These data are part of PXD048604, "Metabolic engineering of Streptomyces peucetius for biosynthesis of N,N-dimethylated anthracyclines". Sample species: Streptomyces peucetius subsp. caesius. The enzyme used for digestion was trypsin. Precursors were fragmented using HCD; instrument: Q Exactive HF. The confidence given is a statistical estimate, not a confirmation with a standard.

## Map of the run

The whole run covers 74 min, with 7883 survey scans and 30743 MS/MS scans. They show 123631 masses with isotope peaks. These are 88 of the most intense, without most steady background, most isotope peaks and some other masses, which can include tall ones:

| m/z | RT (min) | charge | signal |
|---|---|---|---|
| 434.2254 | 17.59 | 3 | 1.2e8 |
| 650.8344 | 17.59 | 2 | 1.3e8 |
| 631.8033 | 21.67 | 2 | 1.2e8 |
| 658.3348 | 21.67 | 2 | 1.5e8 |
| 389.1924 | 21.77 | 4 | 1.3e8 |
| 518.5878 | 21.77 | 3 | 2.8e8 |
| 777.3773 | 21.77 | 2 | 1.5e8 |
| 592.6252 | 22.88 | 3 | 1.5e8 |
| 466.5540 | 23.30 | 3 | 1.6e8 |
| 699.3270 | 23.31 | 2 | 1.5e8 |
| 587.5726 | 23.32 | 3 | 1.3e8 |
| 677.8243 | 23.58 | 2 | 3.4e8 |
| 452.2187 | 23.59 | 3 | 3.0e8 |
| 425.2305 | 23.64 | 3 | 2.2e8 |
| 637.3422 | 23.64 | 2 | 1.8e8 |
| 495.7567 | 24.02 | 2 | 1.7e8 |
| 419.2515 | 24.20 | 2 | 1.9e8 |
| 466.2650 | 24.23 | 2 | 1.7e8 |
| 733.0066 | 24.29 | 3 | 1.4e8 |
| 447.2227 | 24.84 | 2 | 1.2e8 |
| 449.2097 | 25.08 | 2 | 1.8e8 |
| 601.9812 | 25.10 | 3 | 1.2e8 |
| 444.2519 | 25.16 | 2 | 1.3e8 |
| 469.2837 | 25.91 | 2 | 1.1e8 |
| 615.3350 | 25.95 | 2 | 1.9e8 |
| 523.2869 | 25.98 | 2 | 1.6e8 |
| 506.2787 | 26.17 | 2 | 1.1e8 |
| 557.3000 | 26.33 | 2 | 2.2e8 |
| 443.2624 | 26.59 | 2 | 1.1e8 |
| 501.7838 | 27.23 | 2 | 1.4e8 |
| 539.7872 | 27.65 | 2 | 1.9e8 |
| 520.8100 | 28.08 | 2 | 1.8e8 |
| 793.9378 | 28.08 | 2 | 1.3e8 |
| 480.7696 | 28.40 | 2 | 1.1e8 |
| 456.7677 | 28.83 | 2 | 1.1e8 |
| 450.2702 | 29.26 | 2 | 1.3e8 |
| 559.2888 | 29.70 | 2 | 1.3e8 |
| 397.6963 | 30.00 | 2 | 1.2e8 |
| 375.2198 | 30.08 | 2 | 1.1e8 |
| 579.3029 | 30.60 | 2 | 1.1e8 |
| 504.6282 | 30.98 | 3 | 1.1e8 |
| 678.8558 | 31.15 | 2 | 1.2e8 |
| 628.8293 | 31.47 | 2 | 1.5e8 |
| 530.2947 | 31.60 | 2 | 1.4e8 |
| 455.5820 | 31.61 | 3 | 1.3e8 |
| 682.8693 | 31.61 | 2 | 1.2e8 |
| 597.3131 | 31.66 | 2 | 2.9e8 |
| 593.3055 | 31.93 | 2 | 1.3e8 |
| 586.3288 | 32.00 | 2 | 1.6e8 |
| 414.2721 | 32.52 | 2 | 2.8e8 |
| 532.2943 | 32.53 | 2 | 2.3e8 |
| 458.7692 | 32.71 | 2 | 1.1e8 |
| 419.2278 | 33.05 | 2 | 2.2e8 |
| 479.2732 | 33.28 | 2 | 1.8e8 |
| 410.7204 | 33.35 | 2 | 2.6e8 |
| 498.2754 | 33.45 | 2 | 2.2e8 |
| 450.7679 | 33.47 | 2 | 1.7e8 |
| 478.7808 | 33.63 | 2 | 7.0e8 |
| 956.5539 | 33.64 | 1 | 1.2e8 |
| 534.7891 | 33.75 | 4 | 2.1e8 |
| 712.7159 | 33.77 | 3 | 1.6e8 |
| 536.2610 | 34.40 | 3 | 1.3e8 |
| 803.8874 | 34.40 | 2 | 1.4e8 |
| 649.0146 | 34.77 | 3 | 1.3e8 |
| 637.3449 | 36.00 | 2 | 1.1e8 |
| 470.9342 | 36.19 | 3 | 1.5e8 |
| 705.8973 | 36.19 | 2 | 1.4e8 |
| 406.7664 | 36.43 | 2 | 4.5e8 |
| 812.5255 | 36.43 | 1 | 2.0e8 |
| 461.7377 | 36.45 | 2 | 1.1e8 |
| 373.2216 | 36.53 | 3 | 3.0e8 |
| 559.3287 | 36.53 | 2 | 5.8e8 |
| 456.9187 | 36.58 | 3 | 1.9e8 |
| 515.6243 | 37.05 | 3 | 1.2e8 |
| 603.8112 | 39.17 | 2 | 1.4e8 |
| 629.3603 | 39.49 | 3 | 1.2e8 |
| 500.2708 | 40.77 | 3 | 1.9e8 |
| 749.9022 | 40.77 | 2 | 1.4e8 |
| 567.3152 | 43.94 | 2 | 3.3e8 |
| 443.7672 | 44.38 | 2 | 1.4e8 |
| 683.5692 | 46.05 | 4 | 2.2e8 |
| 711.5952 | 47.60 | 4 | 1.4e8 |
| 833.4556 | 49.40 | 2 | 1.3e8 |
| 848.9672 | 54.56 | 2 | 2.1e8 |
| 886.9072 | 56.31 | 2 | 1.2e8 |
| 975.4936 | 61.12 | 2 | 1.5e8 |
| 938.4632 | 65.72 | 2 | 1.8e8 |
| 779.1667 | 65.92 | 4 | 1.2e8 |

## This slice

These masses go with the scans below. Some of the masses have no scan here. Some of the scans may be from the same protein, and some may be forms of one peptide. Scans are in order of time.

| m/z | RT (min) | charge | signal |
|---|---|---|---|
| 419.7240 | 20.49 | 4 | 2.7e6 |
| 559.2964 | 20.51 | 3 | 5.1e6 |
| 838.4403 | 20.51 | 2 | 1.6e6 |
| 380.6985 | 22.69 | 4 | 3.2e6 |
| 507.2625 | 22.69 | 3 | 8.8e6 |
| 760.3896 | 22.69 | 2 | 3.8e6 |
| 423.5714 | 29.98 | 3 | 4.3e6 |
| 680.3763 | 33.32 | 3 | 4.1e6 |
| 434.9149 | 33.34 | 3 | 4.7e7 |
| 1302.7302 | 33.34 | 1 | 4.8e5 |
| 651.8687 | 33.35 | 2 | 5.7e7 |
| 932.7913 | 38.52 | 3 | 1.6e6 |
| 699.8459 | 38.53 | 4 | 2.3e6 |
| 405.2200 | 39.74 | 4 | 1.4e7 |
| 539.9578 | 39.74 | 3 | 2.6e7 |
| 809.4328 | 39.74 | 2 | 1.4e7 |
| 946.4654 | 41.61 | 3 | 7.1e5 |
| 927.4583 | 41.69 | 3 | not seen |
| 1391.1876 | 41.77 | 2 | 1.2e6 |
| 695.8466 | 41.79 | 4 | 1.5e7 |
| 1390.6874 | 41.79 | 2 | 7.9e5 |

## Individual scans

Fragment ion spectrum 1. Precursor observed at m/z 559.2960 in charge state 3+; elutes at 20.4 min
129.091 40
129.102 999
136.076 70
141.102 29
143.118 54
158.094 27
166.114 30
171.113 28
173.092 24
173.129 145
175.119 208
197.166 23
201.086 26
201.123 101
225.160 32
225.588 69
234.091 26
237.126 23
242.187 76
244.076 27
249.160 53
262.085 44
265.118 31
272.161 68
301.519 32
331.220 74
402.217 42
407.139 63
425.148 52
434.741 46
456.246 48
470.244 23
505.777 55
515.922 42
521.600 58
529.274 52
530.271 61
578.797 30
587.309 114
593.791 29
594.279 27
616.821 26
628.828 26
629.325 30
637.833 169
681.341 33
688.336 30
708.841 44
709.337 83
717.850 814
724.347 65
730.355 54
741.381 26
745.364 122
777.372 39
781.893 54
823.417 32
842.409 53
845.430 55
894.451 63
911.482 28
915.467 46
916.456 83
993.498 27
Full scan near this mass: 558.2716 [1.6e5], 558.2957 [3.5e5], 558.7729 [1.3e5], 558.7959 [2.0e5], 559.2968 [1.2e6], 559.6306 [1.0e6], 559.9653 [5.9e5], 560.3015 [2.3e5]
Likeliest peptide: LKC[Carbamidomethyl]TYVAVGHSERR (near certain, 99%)
From: Triosephosphate isomerase (tpiA, A0ABY6I3E8)
Annotation: 136.076 [imm Y]; 143.118 [int. VA-CO]; 158.094 [y1-NH3]; 166.114 [y2(2+)]; 171.113 [int. VA]; 175.119 [y1]; 225.160 [b2-NH3]; 234.091 [int. C[Carbamidomethyl]T-CO]; 237.126 [int. TY-CO]; 242.187 [b2]; 244.076 [int. C[Carbamidomethyl]T-H2O]; 262.085 [int. C[Carbamidomethyl]T]; 265.118 [int. TY]; 331.220 [y2]; 402.217 [b3]; 407.139 [int. C[Carbamidomethyl]TY-H2O]; 425.148 [int. C[Carbamidomethyl]TY]; 456.246 [y8(2+)]; 505.777 [y9(2+)]; 521.600 [y13(3+)]; 530.271 [y4-NH3]; 578.797 [y10-NH3(2+)]; 587.309 [y10(2+)]; 628.828 [y11-H2O(2+)]; 629.325 [y11-NH3(2+)]; 637.833 [y11(2+)]; 708.841 [y12-H2O(2+)]; 709.337 [y12-NH3(2+)]; 717.850 [y12(2+)]; 724.347 [y6-NH3]; 741.381 [y6]; 781.893 [y13(2+)]; 823.417 [y7-NH3]; 894.451 [y8-NH3]; 911.482 [y8]

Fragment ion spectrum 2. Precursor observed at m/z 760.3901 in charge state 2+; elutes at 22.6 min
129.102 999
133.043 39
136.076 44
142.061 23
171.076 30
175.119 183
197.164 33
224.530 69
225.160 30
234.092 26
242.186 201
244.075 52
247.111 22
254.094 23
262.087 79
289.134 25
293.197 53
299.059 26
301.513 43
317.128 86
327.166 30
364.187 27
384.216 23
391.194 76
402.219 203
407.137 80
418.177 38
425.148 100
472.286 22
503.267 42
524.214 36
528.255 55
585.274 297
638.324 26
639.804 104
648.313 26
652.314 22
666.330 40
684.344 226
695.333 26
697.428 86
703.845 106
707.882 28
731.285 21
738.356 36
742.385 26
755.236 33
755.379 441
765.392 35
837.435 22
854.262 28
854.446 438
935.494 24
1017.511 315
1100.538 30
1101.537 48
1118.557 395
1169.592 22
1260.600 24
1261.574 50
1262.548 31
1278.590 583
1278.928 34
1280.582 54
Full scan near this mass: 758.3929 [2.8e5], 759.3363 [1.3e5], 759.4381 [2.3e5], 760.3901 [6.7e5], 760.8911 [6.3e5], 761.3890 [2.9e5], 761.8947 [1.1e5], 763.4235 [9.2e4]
Relative to scan 1, this peptide measures about 156.10 Da lighter. The peaks in common include that scan's b2, b3 and y1. Shifted by that mass, divided by the ion's charge: scan 1's y6 to 585.274 (y5 here), y8 to 755.379 (y7 here), y12(2+) to 639.804 (y11(2+) here), y13(2+) to 703.845 (y12(2+) here).
Likeliest peptide: LKC[Carbamidomethyl]TYVAVGHSER (near certain, 99%)
From: Triosephosphate isomerase (tpiA, A0ABY6I3E8)
Annotation: 133.043 [imm C(cam)]; 136.076 [imm Y]; 175.119 [y1]; 225.160 [b2-NH3]; 234.092 [int. C[Carbamidomethyl]T-CO]; 242.186 [b2]; 244.075 [int. C[Carbamidomethyl]T-H2O]; 262.087 [int. C[Carbamidomethyl]T]; 289.134 [int. KC[Carbamidomethyl]]; 364.187 [int. TYV]; 391.194 [y3]; 402.219 [b3]; 407.137 [int. C[Carbamidomethyl]TY-H2O]; 425.148 [int. C[Carbamidomethyl]TY]; 503.267 [b4]; 524.214 [int. C[Carbamidomethyl]TYV]; 528.255 [y4]; 585.274 [y5]; 639.804 [y11(2+)]; 648.313 [b5-H2O]; 666.330 [b5]; 684.344 [y6]; 695.333 [y12-NH3(2+)]; 703.845 [y12(2+)]; 738.356 [y7-NH3]; 755.379 [y7]; 765.392 [b6]; 854.446 [y8]; 935.494 [b8]; 1017.511 [y9]; 1100.538 [y10-H2O]; 1101.537 [y10-NH3]; 1118.557 [y10]; 1261.574 [y11-NH3]; 1278.590 [y11]

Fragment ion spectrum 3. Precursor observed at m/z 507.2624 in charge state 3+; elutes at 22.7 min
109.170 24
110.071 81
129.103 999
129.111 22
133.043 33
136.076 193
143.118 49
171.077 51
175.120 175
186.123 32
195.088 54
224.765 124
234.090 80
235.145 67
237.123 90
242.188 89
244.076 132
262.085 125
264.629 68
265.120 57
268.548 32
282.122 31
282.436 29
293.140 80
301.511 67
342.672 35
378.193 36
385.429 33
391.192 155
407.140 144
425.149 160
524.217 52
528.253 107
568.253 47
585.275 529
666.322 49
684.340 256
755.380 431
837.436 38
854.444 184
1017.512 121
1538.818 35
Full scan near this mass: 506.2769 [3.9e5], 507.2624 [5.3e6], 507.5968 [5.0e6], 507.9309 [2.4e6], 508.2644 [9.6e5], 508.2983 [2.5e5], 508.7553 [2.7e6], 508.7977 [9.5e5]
Same neutral mass as scan 2, in a different charge state and at about the same time. Shared peaks include scan 2's y1, y3, y4, y5, y6, y7, y8 and y9.
Likeliest peptide: LKC[Carbamidomethyl]TYVAVGHSER (near certain, 98%)
From: Triosephosphate isomerase (tpiA, A0ABY6I3E8)
Annotation: 110.071 [imm H]; 133.043 [imm C(cam)]; 136.076 [imm Y]; 175.120 [y1]; 195.088 [int. GH]; 234.090 [int. C[Carbamidomethyl]T-CO]; 237.123 [int. TY-CO]; 242.188 [b2]; 244.076 [int. C[Carbamidomethyl]T-H2O]; 262.085 [int. C[Carbamidomethyl]T]; 264.629 [y4(2+)]; 265.120 [int. TY]; 282.122 [int. GHS]; 293.140 [y5(2+)]; 342.672 [y6(2+)]; 378.193 [y7(2+)]; 391.192 [y3]; 407.140 [int. C[Carbamidomethyl]TY-H2O]; 425.149 [int. C[Carbamidomethyl]TY]; 524.217 [int. C[Carbamidomethyl]TYV]; 528.253 [y4]; 568.253 [y5-NH3]; 585.275 [y5]; 666.322 [b5]; 684.340 [y6]; 755.380 [y7]; 854.444 [y8]; 1017.512 [y9]

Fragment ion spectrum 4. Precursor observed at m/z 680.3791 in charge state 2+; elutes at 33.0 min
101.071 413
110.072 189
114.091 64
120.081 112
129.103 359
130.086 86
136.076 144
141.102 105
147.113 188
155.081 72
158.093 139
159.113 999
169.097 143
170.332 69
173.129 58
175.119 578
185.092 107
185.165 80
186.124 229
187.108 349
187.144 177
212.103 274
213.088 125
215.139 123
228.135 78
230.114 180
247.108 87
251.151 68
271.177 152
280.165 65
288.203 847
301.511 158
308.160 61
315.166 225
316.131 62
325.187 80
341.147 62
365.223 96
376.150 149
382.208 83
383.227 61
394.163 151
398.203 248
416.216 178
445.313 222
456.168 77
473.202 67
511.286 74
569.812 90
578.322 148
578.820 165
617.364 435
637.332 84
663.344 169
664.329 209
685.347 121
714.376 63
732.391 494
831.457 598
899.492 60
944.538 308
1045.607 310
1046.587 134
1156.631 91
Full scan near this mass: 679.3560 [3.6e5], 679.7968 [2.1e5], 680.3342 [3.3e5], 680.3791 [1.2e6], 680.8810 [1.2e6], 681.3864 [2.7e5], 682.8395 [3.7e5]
Likeliest peptide: SVQTLVDGDK[Carbamidomethyl]LK (likely, 75%); alternatively something else (long shot, 25%)
From: Triosephosphate isomerase (tpiA, A0ABY6I3E8), if the peptide is right
Annotation: 101.071 [imm Q]; 129.103 [y1-H2O]; 130.086 [y1-NH3]; 147.113 [y1]; 159.113 [a2]; 169.097 [b2-H2O]; 187.108 [b2]; 187.144 [int. TL-CO]; 212.103 [int. QT-H2O]; 215.139 [int. TL]; 228.135 [int. VQ]; 230.114 [int. QT]; 315.166 [b3]; 398.203 [b4-H2O]; 416.216 [b4]; 445.313 [y3]; 473.202 [int. DGDK[Carbamidomethyl]]; 511.286 [b5-H2O]; 578.322 [y10-H2O(2+)]; 578.820 [y10-NH3(2+)]; 617.364 [y5]; 714.376 [y6-H2O]; 732.391 [y6]; 831.457 [y7]; 944.538 [y8]; 1045.607 [y9]; 1156.631 [y10-NH3]

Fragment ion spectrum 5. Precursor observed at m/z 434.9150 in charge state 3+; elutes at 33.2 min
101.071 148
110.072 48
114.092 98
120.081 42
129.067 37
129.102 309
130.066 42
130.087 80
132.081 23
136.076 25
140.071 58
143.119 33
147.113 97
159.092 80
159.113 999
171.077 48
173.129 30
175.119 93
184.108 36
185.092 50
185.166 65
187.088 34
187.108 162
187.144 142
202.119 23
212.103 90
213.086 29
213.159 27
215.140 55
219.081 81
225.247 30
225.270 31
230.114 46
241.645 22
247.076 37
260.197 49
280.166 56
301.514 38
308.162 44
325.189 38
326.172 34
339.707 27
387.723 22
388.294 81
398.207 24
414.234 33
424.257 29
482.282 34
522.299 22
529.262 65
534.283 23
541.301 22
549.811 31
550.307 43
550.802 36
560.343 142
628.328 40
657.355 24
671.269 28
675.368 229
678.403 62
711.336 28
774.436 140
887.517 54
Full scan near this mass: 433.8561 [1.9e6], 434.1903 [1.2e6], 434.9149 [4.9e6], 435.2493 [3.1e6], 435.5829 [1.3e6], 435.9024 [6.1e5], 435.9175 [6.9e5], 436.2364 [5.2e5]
Likeliest peptide: SVQTLVDGDKLK (near certain, 99%)
From: Triosephosphate isomerase (tpiA, A0ABY6I3E8)
Annotation: 101.071 [imm Q]; 129.102 [y1-H2O]; 130.087 [y1-NH3]; 147.113 [y1]; 159.113 [a2]; 185.166 [int. LV-CO]; 187.108 [b2]; 187.144 [int. TL-CO]; 202.119 [int. QT-CO]; 212.103 [int. QT-H2O]; 213.159 [int. LV]; 215.140 [int. TL]; 230.114 [int. QT]; 260.197 [y2]; 387.723 [y7(2+)]; 388.294 [y3]; 398.207 [b4-H2O]; 414.234 [int. GDKL]; 549.811 [y10-H2O(2+)]; 550.307 [y10-NH3(2+)]; 560.343 [y5]; 657.355 [y6-H2O]; 675.368 [y6]; 774.436 [y7]; 887.517 [y8]

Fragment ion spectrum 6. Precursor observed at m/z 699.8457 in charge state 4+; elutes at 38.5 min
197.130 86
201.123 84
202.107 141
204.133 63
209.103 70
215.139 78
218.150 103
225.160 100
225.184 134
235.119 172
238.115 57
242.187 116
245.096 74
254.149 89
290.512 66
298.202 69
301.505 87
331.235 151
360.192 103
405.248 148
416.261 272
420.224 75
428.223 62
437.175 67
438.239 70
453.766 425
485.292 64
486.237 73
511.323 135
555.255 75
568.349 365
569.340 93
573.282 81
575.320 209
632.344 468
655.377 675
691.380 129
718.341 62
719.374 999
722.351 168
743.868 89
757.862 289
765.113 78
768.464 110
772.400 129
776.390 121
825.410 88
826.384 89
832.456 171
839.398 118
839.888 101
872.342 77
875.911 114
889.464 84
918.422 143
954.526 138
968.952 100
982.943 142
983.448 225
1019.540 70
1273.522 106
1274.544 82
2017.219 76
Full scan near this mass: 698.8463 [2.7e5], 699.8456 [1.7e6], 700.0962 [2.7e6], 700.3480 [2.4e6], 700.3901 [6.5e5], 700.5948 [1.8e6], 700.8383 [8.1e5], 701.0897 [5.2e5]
Likeliest peptide: IKYGAQDISAHDSGAYTGEISGPM[Oxidation]LAK (near certain, 99%)
From: Triosephosphate isomerase (tpiA, A0ABY6I3E8)
Annotation: 201.123 [y2-NH3]; 218.150 [y2]; 225.160 [b2-NH3]; 242.187 [b2]; 331.235 [y3]; 360.192 [y7(2+)]; 405.248 [b3]; 420.224 [int. KYGA]; 511.323 [y5-CH4SO]; 575.320 [y5]; 632.344 [y6]; 655.377 [y7-CH4SO]; 719.374 [y7]; 722.351 [b14(2+)]; 757.862 [b15(2+)]; 768.464 [y8-CH4SO]; 776.390 [b7]; 832.456 [y8]; 839.398 [b16(2+)]; 889.464 [b8]; 918.422 [b18(2+)]; 954.526 [y10-CH4SO]; 982.943 [b19(2+)]; 983.448 [b19(2+) isotope]

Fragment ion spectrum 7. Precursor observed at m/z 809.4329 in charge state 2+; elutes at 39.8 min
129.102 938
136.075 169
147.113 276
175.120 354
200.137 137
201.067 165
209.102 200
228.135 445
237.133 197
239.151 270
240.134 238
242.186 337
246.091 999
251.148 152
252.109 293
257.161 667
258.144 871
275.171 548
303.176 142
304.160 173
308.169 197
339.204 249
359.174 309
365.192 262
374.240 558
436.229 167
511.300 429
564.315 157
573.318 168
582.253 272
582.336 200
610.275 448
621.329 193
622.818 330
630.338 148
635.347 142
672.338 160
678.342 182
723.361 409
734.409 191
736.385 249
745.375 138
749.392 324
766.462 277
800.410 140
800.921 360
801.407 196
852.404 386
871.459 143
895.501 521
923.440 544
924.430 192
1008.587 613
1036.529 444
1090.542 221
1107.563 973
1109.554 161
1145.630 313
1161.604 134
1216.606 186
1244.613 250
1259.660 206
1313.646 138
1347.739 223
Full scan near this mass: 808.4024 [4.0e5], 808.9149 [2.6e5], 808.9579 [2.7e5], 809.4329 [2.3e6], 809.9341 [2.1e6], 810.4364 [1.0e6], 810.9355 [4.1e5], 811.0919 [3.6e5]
Likeliest peptide: MNLNHLEAIAHVQK (near certain, 99%)
From: Triosephosphate isomerase (tpiA, A0ABY6I3E8)
Annotation: 129.102 [y1-H2O]; 147.113 [y1]; 200.137 [int. NL-CO]; 209.102 [int. AH]; 228.135 [int. NL]; 237.133 [int. HV]; 246.091 [b2]; 251.148 [int. HL]; 252.109 [int. NH]; 257.161 [y2-H2O]; 258.144 [y2-NH3]; 275.171 [y2]; 359.174 [b3]; 365.192 [int. LNH]; 374.240 [y3]; 436.229 [int. AHVQ]; 511.300 [y4]; 564.315 [y10-H2O(2+)]; 573.318 [y10(2+)]; 582.336 [y5]; 610.275 [b5]; 622.818 [b11(2+)]; 630.338 [y11(2+)]; 672.338 [b12(2+)]; 723.361 [b6]; 736.385 [b13(2+)]; 766.462 [y7]; 800.921 [precursor-NH3(2+)]; 852.404 [b7]; 895.501 [y8]; 923.440 [b8]; 1008.587 [y9]; 1036.529 [b9]; 1090.542 [b10-NH3]; 1107.563 [b10]; 1145.630 [y10]; 1244.613 [b11]

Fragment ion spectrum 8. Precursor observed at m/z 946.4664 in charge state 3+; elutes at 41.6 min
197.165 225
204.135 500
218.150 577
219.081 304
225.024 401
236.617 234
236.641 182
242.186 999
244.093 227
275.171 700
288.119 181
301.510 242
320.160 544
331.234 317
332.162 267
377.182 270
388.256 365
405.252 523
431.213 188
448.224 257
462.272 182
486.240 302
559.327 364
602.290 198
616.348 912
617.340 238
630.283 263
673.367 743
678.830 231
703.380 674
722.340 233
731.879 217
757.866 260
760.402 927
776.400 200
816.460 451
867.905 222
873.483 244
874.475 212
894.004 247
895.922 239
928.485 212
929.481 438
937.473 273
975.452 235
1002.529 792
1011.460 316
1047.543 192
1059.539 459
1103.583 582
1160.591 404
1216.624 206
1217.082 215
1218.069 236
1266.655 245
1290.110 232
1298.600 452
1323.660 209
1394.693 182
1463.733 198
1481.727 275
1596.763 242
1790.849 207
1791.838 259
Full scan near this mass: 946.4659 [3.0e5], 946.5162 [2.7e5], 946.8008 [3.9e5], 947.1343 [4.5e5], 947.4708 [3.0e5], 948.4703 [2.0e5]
Relative to scan 6, the neutral mass is about 41.02 Da heavier. Shared peaks include that scan's b2, b3, b7, y2 and y3. Moved by the same mass: that scan's y5 to 616.348 (y6 here).
Likeliest peptide: IKYGAQDISAH[Carbamidomethyl]DSGAYTGEISGPMLAK (very likely, 85%); alternatively something else (long shot, 15%)
From: Triosephosphate isomerase (tpiA, A0ABY6I3E8)
Annotation: 218.150 [y2]; 242.186 [b2]; 244.093 [int. QD]; 288.119 [int. TGE]; 331.234 [y3]; 405.252 [b3]; 462.272 [b4]; 559.327 [y5]; 616.348 [y6]; 678.830 [b12(2+)]; 703.380 [y7]; 722.340 [b13(2+)]; 776.400 [b7]; 816.460 [y8]; 867.905 [b16(2+)]; 895.922 [y17(2+)]; 928.485 [y9-NH3]; 1002.529 [y10]; 1011.460 [b19(2+)]; 1047.543 [b10]; 1103.583 [y11]; 1217.082 [y24(2+)]; 1266.655 [y12]; 1290.110 [y25-NH3(2+)]; 1298.600 [y25(2+)]; 1394.693 [y14]; 1463.733 [y15-H2O]; 1481.727 [y15]; 1596.763 [y16]; 1790.849 [y17]; 1791.838 [y17 isotope]

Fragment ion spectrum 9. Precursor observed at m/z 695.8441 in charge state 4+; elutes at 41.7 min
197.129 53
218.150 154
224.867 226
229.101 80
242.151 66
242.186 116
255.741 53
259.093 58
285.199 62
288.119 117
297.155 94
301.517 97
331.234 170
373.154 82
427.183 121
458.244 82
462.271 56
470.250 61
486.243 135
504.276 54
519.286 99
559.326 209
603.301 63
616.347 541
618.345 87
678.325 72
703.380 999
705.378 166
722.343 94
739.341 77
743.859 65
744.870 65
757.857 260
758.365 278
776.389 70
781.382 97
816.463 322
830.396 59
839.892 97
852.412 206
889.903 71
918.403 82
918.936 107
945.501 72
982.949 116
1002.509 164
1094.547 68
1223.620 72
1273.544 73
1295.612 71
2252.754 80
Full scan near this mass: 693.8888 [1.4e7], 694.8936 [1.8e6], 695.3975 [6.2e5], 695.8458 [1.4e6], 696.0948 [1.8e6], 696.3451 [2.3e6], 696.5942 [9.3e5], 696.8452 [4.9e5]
Against scan 8, this peptide measures about 57.03 Da lighter. Recurring here: that scan's b4, b7, y2, y3, y5, y6, y7 and y8. Moved by the same mass, divided by the ion's charge: scan 8's b19(2+) to 982.949, y10 to 945.501 (y9 here).
Likeliest peptide: IKYGAQDISAHDSGAYTGEISGPMLAK (near certain, 99%)
From: Triosephosphate isomerase (tpiA, A0ABY6I3E8)
Annotation: 218.150 [y2]; 229.101 [int. PM]; 242.186 [b2]; 288.119 [int. TGE]; 331.234 [y3]; 373.154 [int. SGPM]; 462.271 [b4]; 559.326 [y5]; 616.347 [y6]; 703.380 [y7]; 722.343 [b14(2+)]; 757.857 [b15(2+)]; 758.365 [b15(2+) isotope]; 776.389 [b7]; 816.463 [y8]; 830.396 [b16-H2O(2+)]; 945.501 [y9]; 982.949 [b19(2+)]

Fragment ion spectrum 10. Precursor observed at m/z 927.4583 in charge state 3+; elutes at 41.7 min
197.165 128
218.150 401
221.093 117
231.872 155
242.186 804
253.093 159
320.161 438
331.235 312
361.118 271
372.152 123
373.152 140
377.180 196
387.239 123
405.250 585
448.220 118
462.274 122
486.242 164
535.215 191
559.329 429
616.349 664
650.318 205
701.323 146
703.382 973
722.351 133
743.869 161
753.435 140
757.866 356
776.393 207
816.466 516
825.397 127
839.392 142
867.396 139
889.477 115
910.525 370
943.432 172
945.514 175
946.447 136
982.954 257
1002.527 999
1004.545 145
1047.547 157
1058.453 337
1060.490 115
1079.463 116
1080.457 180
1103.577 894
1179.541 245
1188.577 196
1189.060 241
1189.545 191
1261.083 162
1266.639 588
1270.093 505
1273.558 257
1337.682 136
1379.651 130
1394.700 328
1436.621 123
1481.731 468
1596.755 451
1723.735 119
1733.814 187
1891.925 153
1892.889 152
Same neutral mass as scan 9, at another charge and at about the same time. Shared peaks include that scan's b19(2+), y2, y3, y5, y6, y7, y8 and y9.
Likeliest peptide: IKYGAQDISAHDSGAYTGEISGPMLAK (near certain, 99%)
From: Triosephosphate isomerase (tpiA, A0ABY6I3E8)
Annotation: 218.150 [y2]; 221.093 [int. YG]; 242.186 [b2]; 253.093 [int. HD]; 331.235 [y3]; 372.152 [int. GAQD]; 373.152 [int. SGPM]; 387.239 [b3-H2O]; 405.250 [b3]; 462.274 [b4]; 559.329 [y5]; 616.349 [y6]; 650.318 [b12(2+)]; 703.382 [y7]; 722.351 [b14(2+)]; 757.866 [b15(2+)]; 776.393 [b7]; 816.466 [y8]; 839.392 [b16(2+)]; 889.477 [b8]; 945.514 [y9]; 946.447 [y19(2+)]; 982.954 [b19(2+)]; 1002.527 [y10]; 1047.547 [b10]; 1103.577 [y11]; 1261.083 [y25-H2O(2+)]; 1266.639 [y12]; 1270.093 [y25(2+)]; 1337.682 [y13]; 1394.700 [y14]; 1481.731 [y15]; 1596.755 [y16]; 1733.814 [y17]

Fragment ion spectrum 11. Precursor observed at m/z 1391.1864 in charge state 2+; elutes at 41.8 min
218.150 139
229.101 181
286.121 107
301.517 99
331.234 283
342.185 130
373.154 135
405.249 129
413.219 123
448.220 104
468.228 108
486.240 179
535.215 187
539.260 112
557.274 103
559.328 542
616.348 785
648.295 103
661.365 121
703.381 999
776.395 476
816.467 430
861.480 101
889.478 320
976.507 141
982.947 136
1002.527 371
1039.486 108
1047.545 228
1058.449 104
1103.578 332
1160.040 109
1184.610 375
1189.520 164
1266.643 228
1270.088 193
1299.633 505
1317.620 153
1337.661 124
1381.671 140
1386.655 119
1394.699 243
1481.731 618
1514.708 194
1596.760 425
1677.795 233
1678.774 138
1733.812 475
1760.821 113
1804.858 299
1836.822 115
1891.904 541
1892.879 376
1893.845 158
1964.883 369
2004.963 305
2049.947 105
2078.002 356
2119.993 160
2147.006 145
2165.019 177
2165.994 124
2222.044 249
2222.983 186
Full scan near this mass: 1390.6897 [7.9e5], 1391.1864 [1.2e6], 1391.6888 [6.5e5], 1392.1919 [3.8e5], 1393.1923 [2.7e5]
Likeliest peptide: IKYGAQDISAHDSGAYTGEISGPMLAK as its M+1 isotope (near certain, 99%)
From: Triosephosphate isomerase (tpiA, A0ABY6I3E8)
Annotation: 218.150 [y2]; 229.101 [int. PM]; 286.121 [int. GPM]; 331.234 [y3]; 342.185 [int. PML]; 373.154 [int. SGPM]; 405.249 [b3]; 413.219 [int. PMLA]; 559.328 [y5]; 616.348 [y6]; 661.365 [b6]; 703.381 [y7]; 776.395 [b7]; 816.467 [y8]; 861.480 [a8]; 889.478 [b8]; 976.507 [b9]; 982.947 [b19(2+)]; 1002.527 [y10]; 1039.486 [b20(2+)]; 1047.545 [b10]; 1103.578 [y11]; 1160.040 [b23(2+)]; 1184.610 [b11]; 1266.643 [y12]; 1270.088 [y25(2+)]; 1299.633 [b12]; 1317.620 [b26(2+)]; 1337.661 [y13]; 1381.671 [precursor-H2O(2+)]; 1386.655 [b13]; 1394.699 [y14]; 1481.731 [y15]; 1514.708 [b15]; 1596.760 [y16]; 1677.795 [b16]; 1733.812 [y17]; 1760.821 [b17-H2O]; 1804.858 [y18]; 1891.904 [y19]; 1964.883 [b19]; 2004.963 [y20]; 2078.002 [b20]; 2119.993 [y21]; 2147.006 [b21-H2O]; 2165.019 [b21]; 2222.044 [b22]

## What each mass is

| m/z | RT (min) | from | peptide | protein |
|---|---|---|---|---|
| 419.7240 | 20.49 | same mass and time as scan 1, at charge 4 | LKC[Carbamidomethyl]TYVAVGHSERR | tpiA |
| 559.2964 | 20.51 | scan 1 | LKC[Carbamidomethyl]TYVAVGHSERR | tpiA |
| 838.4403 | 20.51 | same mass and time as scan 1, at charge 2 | LKC[Carbamidomethyl]TYVAVGHSERR | tpiA |
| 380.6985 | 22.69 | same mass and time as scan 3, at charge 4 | LKC[Carbamidomethyl]TYVAVGHSER | tpiA |
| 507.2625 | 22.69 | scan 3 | LKC[Carbamidomethyl]TYVAVGHSER | tpiA |
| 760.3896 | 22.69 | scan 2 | LKC[Carbamidomethyl]TYVAVGHSER | tpiA |
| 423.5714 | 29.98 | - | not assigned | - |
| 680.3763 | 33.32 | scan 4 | SVQTLVDGDK[Carbamidomethyl]LK (uncertain) | tpiA, if the peptide is right |
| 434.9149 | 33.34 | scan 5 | SVQTLVDGDKLK | tpiA |
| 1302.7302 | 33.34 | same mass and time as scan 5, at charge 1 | SVQTLVDGDKLK | tpiA |
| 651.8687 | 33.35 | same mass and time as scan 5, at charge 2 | SVQTLVDGDKLK | tpiA |
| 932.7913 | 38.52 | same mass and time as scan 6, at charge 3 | IKYGAQDISAHDSGAYTGEISGPM[Oxidation]LAK | tpiA |
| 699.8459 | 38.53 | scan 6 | IKYGAQDISAHDSGAYTGEISGPM[Oxidation]LAK | tpiA |
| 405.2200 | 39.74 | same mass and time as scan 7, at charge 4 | MNLNHLEAIAHVQK | tpiA |
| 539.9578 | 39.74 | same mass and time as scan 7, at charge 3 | MNLNHLEAIAHVQK | tpiA |
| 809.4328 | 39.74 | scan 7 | MNLNHLEAIAHVQK | tpiA |
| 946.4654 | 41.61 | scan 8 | IKYGAQDISAH[Carbamidomethyl]DSGAYTGEISGPMLAK | tpiA |
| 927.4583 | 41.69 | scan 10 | IKYGAQDISAHDSGAYTGEISGPMLAK | tpiA |
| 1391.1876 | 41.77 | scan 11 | IKYGAQDISAHDSGAYTGEISGPMLAK as its M+1 isotope | tpiA |
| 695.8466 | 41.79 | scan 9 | IKYGAQDISAHDSGAYTGEISGPMLAK | tpiA |
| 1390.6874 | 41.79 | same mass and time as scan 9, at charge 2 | IKYGAQDISAHDSGAYTGEISGPMLAK | tpiA |

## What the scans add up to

- Scans 1, 2, 3, 5, 6, 7, 8, 9, 10 and 11: 5 peptides of Triosephosphate isomerase (tpiA, A0ABY6I3E8). These scans cover residues 14-27 and 53-105 of its 258 residues. Scan 4 may belong here too.